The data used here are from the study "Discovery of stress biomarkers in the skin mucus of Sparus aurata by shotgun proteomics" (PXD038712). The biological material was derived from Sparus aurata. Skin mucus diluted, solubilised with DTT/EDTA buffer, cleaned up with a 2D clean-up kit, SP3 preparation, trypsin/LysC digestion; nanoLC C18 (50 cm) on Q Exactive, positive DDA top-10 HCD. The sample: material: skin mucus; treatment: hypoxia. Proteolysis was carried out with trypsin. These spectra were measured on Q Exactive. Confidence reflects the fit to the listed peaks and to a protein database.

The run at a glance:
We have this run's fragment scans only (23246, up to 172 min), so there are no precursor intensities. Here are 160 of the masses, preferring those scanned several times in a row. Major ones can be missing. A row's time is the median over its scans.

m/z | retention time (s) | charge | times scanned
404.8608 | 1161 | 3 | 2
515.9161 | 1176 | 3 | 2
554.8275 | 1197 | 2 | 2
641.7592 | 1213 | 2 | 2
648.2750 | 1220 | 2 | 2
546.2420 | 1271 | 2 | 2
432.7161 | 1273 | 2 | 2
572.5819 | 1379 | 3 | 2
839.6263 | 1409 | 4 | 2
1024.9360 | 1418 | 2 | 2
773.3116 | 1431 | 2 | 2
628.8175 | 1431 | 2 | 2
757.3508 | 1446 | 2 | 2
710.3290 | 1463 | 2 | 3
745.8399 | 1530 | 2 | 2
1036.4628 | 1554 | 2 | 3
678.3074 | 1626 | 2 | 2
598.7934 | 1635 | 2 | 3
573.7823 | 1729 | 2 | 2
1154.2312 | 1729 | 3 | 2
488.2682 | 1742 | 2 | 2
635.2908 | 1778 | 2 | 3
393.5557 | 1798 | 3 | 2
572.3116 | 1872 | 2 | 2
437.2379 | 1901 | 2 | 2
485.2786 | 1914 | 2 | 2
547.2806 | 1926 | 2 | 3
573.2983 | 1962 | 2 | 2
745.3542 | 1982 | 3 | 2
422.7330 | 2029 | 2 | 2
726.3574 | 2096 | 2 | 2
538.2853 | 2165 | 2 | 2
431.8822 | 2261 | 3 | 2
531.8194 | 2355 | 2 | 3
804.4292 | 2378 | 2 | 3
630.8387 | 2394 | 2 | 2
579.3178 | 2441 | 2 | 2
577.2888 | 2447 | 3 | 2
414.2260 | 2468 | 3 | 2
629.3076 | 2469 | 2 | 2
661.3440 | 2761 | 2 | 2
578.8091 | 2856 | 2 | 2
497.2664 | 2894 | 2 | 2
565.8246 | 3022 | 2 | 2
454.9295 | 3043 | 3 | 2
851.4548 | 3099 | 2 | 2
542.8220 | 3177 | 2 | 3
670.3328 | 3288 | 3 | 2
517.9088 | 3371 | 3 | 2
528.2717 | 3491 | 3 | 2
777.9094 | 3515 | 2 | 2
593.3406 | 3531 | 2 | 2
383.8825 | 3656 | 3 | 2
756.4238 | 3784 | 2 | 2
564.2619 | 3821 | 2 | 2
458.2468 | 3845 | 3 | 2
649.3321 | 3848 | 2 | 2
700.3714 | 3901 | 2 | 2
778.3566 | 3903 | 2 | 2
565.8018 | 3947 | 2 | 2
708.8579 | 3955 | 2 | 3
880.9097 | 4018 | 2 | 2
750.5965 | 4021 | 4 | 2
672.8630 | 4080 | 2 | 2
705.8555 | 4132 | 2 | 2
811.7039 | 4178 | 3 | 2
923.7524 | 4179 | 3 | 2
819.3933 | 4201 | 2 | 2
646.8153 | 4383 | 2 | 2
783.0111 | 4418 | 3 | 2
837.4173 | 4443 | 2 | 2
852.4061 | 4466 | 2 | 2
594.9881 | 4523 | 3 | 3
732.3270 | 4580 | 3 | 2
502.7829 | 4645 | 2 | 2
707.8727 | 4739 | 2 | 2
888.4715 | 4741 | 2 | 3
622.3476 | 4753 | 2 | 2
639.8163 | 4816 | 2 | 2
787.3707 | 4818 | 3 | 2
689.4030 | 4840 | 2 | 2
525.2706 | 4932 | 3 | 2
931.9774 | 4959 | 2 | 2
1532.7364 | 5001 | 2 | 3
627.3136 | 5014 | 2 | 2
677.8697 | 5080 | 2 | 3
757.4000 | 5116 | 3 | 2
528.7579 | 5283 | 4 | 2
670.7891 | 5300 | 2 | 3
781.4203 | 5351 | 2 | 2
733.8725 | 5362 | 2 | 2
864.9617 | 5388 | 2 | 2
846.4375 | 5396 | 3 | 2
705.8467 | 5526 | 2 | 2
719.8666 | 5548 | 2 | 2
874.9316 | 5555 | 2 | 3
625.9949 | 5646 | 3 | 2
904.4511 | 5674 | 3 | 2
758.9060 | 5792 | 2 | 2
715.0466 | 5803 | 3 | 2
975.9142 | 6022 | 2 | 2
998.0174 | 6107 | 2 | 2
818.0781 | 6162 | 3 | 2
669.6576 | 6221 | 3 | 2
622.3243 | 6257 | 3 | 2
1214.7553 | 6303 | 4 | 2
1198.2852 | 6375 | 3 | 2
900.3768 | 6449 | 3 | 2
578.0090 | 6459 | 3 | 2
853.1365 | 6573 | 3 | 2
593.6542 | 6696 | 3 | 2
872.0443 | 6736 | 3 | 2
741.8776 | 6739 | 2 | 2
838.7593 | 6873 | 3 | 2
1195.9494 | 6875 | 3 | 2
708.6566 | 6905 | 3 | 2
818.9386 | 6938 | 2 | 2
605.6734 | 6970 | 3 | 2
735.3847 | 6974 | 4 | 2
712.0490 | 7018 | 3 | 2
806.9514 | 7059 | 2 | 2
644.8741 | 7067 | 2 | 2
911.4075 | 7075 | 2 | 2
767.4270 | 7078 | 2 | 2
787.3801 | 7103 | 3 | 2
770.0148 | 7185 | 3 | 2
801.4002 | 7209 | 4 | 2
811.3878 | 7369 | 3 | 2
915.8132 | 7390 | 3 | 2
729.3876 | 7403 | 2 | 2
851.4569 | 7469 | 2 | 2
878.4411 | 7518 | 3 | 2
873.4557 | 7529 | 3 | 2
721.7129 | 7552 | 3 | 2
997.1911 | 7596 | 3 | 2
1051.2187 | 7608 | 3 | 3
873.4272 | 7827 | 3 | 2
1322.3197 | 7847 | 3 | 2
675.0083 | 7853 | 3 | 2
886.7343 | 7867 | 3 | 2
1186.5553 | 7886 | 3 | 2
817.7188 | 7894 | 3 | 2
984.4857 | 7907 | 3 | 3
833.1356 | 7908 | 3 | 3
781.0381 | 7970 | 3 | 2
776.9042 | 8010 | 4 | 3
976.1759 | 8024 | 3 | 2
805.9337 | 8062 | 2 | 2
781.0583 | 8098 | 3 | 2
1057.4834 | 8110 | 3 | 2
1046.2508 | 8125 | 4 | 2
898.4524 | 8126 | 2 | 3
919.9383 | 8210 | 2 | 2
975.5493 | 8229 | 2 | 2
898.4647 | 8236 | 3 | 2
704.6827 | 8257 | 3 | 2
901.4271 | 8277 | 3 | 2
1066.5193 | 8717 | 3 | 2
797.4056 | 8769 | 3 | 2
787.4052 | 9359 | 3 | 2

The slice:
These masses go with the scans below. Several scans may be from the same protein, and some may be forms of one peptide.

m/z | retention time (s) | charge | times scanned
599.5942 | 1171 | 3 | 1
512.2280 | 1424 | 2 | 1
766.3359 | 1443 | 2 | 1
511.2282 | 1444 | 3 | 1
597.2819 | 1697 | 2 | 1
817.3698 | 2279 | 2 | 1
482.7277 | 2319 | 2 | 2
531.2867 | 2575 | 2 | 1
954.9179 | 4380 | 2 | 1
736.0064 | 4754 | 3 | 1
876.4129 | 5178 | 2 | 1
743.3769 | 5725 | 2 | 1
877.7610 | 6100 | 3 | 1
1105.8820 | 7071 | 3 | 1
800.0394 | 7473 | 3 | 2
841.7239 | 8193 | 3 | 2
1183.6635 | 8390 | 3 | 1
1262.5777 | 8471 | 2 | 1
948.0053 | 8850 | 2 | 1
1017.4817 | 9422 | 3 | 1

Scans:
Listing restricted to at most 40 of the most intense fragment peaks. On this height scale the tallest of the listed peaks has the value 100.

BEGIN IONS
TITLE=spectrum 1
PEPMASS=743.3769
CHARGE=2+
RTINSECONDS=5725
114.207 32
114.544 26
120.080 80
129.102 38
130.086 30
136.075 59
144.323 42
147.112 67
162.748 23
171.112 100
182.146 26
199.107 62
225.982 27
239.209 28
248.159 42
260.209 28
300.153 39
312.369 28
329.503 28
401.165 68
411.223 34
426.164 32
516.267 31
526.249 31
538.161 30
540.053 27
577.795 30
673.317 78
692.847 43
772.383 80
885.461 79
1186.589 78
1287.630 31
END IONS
Peptide matches: {"TPTSDVLVFDYTK": "99%"}
Ion assignments: 171.112 a2; 772.383 y6; 120.080 imm F; 885.461 y7; 1186.589 y10; 673.317 y5; 401.165 int(PTSD); 147.112 y1; 199.107 b2; 136.075 imm Y; 692.847 y12²⁺; 248.159 y2; 300.153 b3; 129.102 y1-H2O; 411.223 y3; 426.164 int(FDY); 1287.630 y11; 526.249 y4; 130.086 y1-NH3

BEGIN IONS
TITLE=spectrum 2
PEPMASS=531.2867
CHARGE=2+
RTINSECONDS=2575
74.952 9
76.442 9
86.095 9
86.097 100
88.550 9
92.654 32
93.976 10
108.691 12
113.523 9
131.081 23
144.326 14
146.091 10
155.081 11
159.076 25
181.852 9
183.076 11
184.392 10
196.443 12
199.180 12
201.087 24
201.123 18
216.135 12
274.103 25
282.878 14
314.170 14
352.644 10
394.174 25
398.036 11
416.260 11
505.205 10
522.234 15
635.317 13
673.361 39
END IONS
Peptide matches: {"EALLIQC(cam)SK": "99%"}
Ion assignments: 86.097 imm L/I; 394.174 y3; 201.087 b2; 522.234 y4; 314.170 b3; 635.317 y5; 216.135 y2-H2O; 183.076 b2-H2O; 505.205 y4-NH3

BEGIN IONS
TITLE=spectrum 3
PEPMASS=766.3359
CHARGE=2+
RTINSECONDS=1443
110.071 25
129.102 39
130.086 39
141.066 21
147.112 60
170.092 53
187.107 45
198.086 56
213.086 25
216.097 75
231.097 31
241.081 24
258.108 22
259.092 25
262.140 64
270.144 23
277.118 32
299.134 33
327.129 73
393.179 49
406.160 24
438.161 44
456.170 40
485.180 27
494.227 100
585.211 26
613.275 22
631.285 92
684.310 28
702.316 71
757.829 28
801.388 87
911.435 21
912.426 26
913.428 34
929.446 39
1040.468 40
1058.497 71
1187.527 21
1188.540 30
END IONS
Peptide matches: {"GGTEEEQVAHTMDK": "99%"}
Ion assignments: 494.227 y4; 631.285 y5; 801.388 y7; 216.097 b3; 327.129 b4-H2O; 1058.497 y9; 702.316 y6; 262.140 y2; 147.112 y1; 198.086 b3-H2O; 393.179 y3; 456.170 b5-H2O; 1040.468 y9-H2O; 130.086 y1-NH3; 929.446 y8; 129.102 y1-H2O; 231.097 int(TE); 1188.540 y10+i; 684.310 y6-H2O; 757.829 parent-NH3²⁺; 485.180 int(HTMD); 585.211 b6-H2O; 912.426 y8-NH3; 110.071 imm H; 213.086 int(TE-H2O); 259.092 int(EE); 241.081 int(EE-H2O); 613.275 y5-H2O; 258.108 int(EQ); 1187.527 y10; 911.435 y8-H2O

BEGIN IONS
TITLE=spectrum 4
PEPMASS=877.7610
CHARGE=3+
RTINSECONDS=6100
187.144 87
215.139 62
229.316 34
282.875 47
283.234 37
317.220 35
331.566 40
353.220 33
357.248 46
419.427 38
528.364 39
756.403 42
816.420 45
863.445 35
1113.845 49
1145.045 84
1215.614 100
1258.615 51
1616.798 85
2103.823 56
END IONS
Peptide matches: {"TLQPGQMC(cam)VSGKEPAQYYTLFGR": "60%", "none of these": "40%"}
Ion assignments: 1215.614 y10; 187.144 a2; 1616.798 y14; 1145.045 y20²⁺; 215.139 b2; 756.403 y6

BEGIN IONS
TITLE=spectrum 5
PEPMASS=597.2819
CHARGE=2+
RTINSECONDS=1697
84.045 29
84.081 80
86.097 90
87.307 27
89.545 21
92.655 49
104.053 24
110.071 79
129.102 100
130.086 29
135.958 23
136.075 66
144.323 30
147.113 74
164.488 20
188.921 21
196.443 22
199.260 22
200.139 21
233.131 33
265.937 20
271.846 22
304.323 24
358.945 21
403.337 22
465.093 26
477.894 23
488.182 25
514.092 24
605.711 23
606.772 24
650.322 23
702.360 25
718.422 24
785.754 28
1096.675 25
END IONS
Peptide matches: unidentified

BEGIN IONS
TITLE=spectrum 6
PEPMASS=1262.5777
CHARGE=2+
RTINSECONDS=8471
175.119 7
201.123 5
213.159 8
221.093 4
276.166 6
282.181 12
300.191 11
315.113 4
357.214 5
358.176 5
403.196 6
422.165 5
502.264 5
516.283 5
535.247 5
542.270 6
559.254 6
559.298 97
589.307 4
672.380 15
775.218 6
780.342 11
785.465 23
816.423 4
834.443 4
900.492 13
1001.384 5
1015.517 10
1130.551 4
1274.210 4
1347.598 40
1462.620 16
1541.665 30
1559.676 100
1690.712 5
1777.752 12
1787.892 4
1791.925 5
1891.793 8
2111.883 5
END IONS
Peptide matches: {"IVSIGYNSMPN(deam)GC(cam)DDDLLPWTR": "99%"}
Ion assignments: 1559.676 y13; 559.298 y4; 1347.598 y11; 1541.665 y13-H2O; 785.465 y6; 1462.620 y12; 672.380 y5; 900.492 y7; 1777.752 y15; 282.181 b3-H2O; 300.191 b3; 780.342 y13²⁺; 1015.517 y8; 213.159 b2; 1891.793 y16; 175.119 y1; 542.270 y4-NH3; 276.166 y2; 422.165 int(GYNS); 2111.883 y18; 1690.712 y14; 357.214 int(VSIG); 201.123 int(SI); 816.423 b8-H2O; 1130.551 y9; 221.093 int(GY)

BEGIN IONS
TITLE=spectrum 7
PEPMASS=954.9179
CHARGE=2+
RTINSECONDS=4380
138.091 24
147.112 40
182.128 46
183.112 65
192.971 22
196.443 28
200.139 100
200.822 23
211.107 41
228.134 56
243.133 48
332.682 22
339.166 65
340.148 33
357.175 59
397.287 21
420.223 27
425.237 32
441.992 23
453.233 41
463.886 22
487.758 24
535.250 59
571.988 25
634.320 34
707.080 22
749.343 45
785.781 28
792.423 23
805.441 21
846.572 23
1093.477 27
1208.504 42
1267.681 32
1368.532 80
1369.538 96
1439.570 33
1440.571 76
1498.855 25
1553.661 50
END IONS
Peptide matches: {"QVELAC(cam)DSQEDVDSWK": "99%"}
Ion assignments: 200.139 a2; 1369.538 y11+i; 1368.532 y11; 339.166 b3-H2O; 357.175 b3; 535.250 y4; 228.134 b2; 243.133 int(EL); 749.343 y6; 1208.504 y10; 453.233 b4-NH3; 211.107 b2-NH3; 147.112 y1; 634.320 y5; 340.148 b3-NH3; 1439.570 y12; 420.223 y3; 1093.477 y9

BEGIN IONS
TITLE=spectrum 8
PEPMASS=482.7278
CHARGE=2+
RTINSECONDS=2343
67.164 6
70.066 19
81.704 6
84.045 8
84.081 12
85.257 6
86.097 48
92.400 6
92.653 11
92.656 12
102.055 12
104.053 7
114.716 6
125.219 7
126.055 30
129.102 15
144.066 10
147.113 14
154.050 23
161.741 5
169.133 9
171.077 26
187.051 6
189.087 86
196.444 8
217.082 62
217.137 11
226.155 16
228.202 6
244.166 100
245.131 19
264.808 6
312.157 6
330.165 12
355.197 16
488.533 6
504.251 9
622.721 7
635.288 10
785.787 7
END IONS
Peptide matches: {"SELMMEPK": "99%"}
Ion assignments: 244.166 y2; 189.087 a2; 217.082 b2; 86.097 imm L/I; 245.131 int(LM); 70.066 imm P; 226.155 y2-H2O; 355.197 y3-H2O; 129.102 y1-H2O; 147.113 y1; 84.081 imm K-NH3; 330.165 b3; 102.055 imm E; 217.137 int(LM-CO); 635.288 y5; 504.251 y4; 84.045 imm E-H2O; 104.053 imm M; 312.157 b3-H2O

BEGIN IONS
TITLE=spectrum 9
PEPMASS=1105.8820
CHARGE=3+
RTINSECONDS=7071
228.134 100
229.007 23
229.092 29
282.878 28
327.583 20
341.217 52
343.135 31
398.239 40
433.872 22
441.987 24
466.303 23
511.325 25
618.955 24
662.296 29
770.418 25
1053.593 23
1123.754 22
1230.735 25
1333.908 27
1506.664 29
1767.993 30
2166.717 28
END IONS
Peptide matches: {"NIIGLQMGTNAGASQAGMTGYGRPRQIINNN(deam)P": "15%", "NIIGLQMGTNAGASQAGMTGYGRPRQIIN(deam)NNP": "15%", "NIIGLQMGTNAGASQAGMTGYGRPRQIINN(deam)NP": "10%", "NIIGLQMGTN(deam)AGASQAGMTGYGRPRQIINNNP": "10%", "none of these": "50%"}
Ion assignments, taking the likeliest candidate: 228.134 b2; 341.217 b3; 398.239 b4; 770.418 b7; 511.325 b5

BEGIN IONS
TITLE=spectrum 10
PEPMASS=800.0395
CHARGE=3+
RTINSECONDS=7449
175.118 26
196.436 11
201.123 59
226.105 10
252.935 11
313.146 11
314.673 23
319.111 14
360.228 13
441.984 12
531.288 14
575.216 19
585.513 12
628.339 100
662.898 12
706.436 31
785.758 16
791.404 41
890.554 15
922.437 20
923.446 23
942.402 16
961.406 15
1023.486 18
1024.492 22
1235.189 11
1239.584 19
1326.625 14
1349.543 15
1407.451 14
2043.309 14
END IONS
Peptide matches: not identified

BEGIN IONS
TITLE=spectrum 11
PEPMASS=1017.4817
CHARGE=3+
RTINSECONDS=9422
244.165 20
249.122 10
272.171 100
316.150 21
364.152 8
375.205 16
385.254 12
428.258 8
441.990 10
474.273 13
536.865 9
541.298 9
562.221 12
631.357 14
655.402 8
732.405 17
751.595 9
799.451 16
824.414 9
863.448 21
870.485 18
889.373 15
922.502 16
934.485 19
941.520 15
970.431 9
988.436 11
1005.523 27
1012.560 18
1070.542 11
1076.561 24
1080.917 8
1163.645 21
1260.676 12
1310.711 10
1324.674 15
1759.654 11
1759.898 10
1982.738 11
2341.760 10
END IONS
Peptide matches: {"SLDMDGNGVVSFEEFVTFAAAMTM(ox)VLPR": "90%"}
Ion assignments: 272.171 y2; 1005.523 y9; 1076.561 y10; 863.448 y7; 316.150 b3; 934.485 y8; 1012.560 y10-CH4SO; 870.485 y8-CH4SO; 732.405 y6; 799.451 y7-CH4SO; 941.520 y9-CH4SO; 889.373 b9; 1324.674 y12; 631.357 y5; 385.254 y3; 562.221 b5; 1260.676 y12-CH4SO; 988.436 b10; 249.122 int(TF); 970.431 b10-H2O; 364.152 int(SFE)
Looks chimeric with: GLVDGVTEADLVEALQEFGAISYVVVMPK, 3+, precursor 1017.20. Ions: 244.165 y2; 375.205 y3; 474.273 y4; 541.298 b6; 922.502 y8; 1070.542 b11; 1163.645 y11; 1310.711 y12

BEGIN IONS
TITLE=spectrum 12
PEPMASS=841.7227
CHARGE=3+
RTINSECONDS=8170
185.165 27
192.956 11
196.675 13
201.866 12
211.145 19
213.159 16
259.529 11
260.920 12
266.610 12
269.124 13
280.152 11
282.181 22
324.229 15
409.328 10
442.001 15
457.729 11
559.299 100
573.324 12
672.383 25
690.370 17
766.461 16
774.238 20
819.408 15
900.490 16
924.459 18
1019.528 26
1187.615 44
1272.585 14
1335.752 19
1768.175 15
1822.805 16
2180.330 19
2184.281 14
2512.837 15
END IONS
Compared with scan 6, the neutral mass is about 0.99 Da lighter. Shared peaks include that scan's b2, y4, y5 and y7.
Peptide matches: {"IVSIGYNSMPNGC(cam)DDDLLPWTR": "60%", "none of these": "40%"}
Ion assignments: 559.299 y4; 185.165 a2; 672.383 y5; 282.181 b3-H2O; 900.490 y7; 213.159 b2; 324.229 int(LLP); 1272.585 y10-H2O; 269.124 int(PNG); 280.152 y4²⁺
Looks chimeric with: KLVPLLLEDGGEAPASLETALEEK, 3+, precursor 841.46. Ions: 690.370 y6; 819.408 y7; 1019.528 y9; 1187.615 y11; 1335.752 b13

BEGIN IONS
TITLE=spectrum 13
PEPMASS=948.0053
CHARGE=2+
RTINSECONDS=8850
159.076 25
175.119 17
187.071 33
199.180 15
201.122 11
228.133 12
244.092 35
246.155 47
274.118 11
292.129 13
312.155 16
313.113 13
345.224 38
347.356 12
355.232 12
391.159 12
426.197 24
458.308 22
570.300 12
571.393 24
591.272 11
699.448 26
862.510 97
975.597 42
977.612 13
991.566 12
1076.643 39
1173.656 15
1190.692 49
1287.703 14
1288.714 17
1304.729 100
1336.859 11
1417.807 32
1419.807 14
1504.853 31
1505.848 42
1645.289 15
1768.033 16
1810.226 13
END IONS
Peptide matches: {"DAGFSLNNTIYQLLVAR": "99%"}
Ion assignments: 1304.729 y11; 862.510 y7; 1190.692 y10; 246.155 y2; 1505.848 y13+i; 975.597 y8; 1076.643 y9; 345.224 y3; 244.092 b3; 187.071 b2; 1417.807 y12; 1504.853 y13; 699.448 y6; 159.076 a2; 571.393 y5; 458.308 y4; 175.119 y1; 1288.714 y11-NH3+i; 1173.656 y10-NH3; 1287.703 y11-NH3; 292.129 int(YQ); 228.133 int(LN); 391.159 b4; 355.232 int(QLL); 591.272 b6; 201.122 int(SL)

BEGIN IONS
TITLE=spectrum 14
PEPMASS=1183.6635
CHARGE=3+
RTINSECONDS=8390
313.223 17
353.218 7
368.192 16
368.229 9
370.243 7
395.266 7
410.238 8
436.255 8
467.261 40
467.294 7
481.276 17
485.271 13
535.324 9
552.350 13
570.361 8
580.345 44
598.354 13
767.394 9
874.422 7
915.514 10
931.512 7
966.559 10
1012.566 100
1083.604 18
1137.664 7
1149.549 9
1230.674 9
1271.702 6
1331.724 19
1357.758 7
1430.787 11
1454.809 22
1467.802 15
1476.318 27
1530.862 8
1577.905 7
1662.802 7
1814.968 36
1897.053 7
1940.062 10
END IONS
Peptide matches: {"IGGIGTVPVGR(cit)VETGVLKPGMVVTFAPPQLTTEVK": "60%", "none of these": "40%"}
Ion assignments: 1012.566 y9; 580.345 b7-H2O; 1814.968 y17; 1476.318 y28²⁺; 1331.724 y12; 1083.604 y10; 481.276 b6-H2O; 1467.802 y28-NH3²⁺; 598.354 b7; 1430.787 y13; 915.514 y8; 1230.674 y11; 436.255 int(PPQL); 570.361 a7; 353.218 int(VPVG); 1357.758 b28-NH3²⁺

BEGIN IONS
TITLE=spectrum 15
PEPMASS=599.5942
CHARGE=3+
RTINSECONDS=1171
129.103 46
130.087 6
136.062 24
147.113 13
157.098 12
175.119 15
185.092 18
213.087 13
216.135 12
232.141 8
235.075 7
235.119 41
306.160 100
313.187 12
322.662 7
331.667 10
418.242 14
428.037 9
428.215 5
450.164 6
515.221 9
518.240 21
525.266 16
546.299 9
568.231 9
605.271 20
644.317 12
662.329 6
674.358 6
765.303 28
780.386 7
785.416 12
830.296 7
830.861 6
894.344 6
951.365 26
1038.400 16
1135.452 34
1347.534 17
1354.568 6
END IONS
Peptide matches: {"HPSKPDPSGEC(cam)SPDMR": "99%"}
Ion assignments: 306.160 y2; 235.119 b2; 1135.452 y10; 765.303 y6; 951.365 y8; 518.240 y4; 605.271 y5; 185.092 int(PS); 1347.534 y12; 1038.400 y9; 525.266 int(PSKPD); 175.119 y1; 213.087 int(PD); 644.317 b6-H2O; 313.187 int(PSK); 157.098 int(PS-CO); 216.135 int(SK); 331.667 b6²⁺; 568.231 y10²⁺; 322.662 b6-H2O²⁺; 662.329 b6; 894.344 y7; 428.215 int(SKPD)

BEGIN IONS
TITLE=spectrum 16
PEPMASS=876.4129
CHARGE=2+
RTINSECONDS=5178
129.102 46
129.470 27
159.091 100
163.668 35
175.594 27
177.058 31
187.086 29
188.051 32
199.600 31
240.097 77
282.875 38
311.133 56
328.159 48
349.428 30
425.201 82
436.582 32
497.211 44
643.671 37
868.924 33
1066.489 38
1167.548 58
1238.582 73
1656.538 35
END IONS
Peptide matches: {"QQAWATDDVAQIYDK": "90%"}
Ion assignments: 159.091 imm W; 425.201 y3; 240.097 b2-NH3; 1238.582 y11; 1167.548 y10; 311.133 b3-NH3; 328.159 b3; 129.102 y1-H2O; 497.211 b4-NH3; 1066.489 y9

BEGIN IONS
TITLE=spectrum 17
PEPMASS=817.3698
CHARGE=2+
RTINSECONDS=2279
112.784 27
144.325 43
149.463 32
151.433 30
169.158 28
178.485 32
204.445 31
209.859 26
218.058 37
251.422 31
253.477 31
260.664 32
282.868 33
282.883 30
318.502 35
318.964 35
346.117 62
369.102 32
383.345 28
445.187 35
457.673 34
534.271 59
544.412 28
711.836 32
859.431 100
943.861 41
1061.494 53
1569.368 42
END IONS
Peptide matches: {"GC(cam)QVQSDPIDQC(cam)VK": "90%"}
Ion assignments: 859.431 y7; 346.117 b3; 534.271 y4; 1061.494 y9; 218.058 b2; 445.187 b4

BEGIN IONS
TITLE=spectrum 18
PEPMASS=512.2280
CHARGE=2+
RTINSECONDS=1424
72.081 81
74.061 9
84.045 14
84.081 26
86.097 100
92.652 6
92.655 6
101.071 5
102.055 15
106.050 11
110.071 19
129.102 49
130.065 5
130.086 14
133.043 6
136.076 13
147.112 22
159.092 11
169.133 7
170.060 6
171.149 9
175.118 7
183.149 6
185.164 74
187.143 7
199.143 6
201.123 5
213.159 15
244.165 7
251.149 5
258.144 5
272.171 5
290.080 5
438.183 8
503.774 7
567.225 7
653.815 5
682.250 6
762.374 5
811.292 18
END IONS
Peptide matches: {"LVEDEC(cam)MK": "99%"}
Ion assignments: 86.097 imm L/I; 72.081 imm V; 185.164 a2; 129.102 y1-H2O; 84.081 imm K-NH3; 147.112 y1; 811.292 y6; 213.159 b2; 102.055 imm E; 130.086 y1-NH3; 84.045 imm E-H2O; 438.183 y3; 567.225 y4; 682.250 y5; 133.043 imm C(cam); 290.080 int(EC(cam))

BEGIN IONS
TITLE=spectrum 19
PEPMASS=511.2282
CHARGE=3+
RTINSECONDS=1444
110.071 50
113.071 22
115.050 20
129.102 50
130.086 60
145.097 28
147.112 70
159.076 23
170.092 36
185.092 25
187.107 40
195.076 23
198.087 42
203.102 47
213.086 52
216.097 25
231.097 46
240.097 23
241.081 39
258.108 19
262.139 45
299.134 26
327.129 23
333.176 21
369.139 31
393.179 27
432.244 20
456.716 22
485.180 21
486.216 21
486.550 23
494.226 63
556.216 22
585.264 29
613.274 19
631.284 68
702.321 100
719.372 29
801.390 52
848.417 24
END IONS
The same neutral mass as scan 3, at another charge and at about the same time. Shared peaks include scan 3's b3, y1, y2, y3, y4, y5, y6 and y7.
Peptide matches: {"GGTEEEQVAHTMDK": "99%"}
Ion assignments: 702.321 y6; 147.112 y1; 631.284 y5; 494.226 y4; 130.086 y1-NH3; 213.086 int(TE-H2O); 801.390 y7; 110.071 imm H; 129.102 y1-H2O; 203.102 int(TE-CO); 231.097 int(TE); 262.139 y2; 198.087 b3-H2O; 585.264 y10-H2O²⁺; 393.179 y3; 216.097 b3; 327.129 b4-H2O; 159.076 int(GT); 240.097 int(EQ-H2O); 456.716 y8-NH3²⁺; 486.216 int(EEQV); 485.180 int(HTMD); 115.050 b2; 258.108 int(EQ); 613.274 y5-H2O

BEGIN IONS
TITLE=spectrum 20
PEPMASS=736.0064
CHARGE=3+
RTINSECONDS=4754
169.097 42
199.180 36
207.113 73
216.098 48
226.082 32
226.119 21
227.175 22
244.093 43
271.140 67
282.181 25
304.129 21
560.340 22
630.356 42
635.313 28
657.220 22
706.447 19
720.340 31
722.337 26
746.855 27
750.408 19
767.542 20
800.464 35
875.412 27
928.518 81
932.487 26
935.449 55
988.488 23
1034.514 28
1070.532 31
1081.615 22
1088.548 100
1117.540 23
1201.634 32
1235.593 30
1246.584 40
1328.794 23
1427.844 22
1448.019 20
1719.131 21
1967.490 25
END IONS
Peptide matches: {"NEDNLQGWNTVMEDKADVK": "90%"}
Ion assignments: 935.449 y8; 216.098 a2; 244.093 b2; 226.082 b2-H2O; 1034.514 y9; 746.855 y13²⁺; 560.340 y5

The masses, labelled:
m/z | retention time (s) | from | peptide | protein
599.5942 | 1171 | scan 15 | HPSKPDPSGEC(cam)SPDMR | a variant or close relative of RBBP7
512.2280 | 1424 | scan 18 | LVEDEC(cam)MK | TXNDC17
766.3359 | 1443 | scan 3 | GGTEEEQVAHTMDK | TALDO1
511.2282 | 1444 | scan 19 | GGTEEEQVAHTMDK | TALDO1
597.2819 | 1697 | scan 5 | unknown | -
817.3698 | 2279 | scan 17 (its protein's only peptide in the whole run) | GC(cam)QVQSDPIDQC(cam)VK | MMACHC (rests on one peptide)
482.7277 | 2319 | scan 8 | SELMMEPK | EF-hand domain-containing protein (A0A671W847)
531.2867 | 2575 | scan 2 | EALLIQC(cam)SK | EPRS1
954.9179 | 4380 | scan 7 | QVELAC(cam)DSQEDVDSWK | DNM2
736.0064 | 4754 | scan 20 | NEDNLQGWNTVMEDKADVK | CMPK1
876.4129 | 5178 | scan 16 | QQAWATDDVAQIYDK | CNOT1
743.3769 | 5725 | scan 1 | TPTSDVLVFDYTK | RBBP7
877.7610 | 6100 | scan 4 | TLQPGQMC(cam)VSGKEPAQYYTLFGR (uncertain) | EPRS1, if the peptide is right
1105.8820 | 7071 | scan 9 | NIIGLQMGTNAGASQAGMTGYGRPRQIINNN(deam)P (only a guess) | TAGLN, if the peptide is right
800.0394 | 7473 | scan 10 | unknown | -
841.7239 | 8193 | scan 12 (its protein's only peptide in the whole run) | IVSIGYNSMPNGC(cam)DDDLLPWTR (uncertain) | Deoxycytidylate deaminase (A0A671VX37), if the peptide is right (rests on one peptide)
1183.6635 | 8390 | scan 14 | IGGIGTVPVGR(cit)VETGVLKPGMVVTFAPPQLTTEVK (uncertain) | Elongation factor 1-alpha (A0A671YVJ2), if the peptide is right
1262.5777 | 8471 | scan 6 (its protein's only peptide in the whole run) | IVSIGYNSMPN(deam)GC(cam)DDDLLPWTR | Deoxycytidylate deaminase (A0A671VX37) (rests on one peptide)
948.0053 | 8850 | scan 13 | DAGFSLNNTIYQLLVAR | calpain-2 (U5YQL7)
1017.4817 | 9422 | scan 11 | SLDMDGNGVVSFEEFVTFAAAMTM(ox)VLPR | EF-hand domain-containing protein (A0A671W847)

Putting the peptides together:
- Scans 1 and 15: 2 peptides of RB binding protein 7, chromatin remodeling factor (RBBP7, A0A671U9S8) or of its close relatives.
- Scans 8 and 11: 2 peptides of EF-hand domain-containing protein (A0A671W847). These scans cover residues 39-46 and 56-83 of its 88 residues.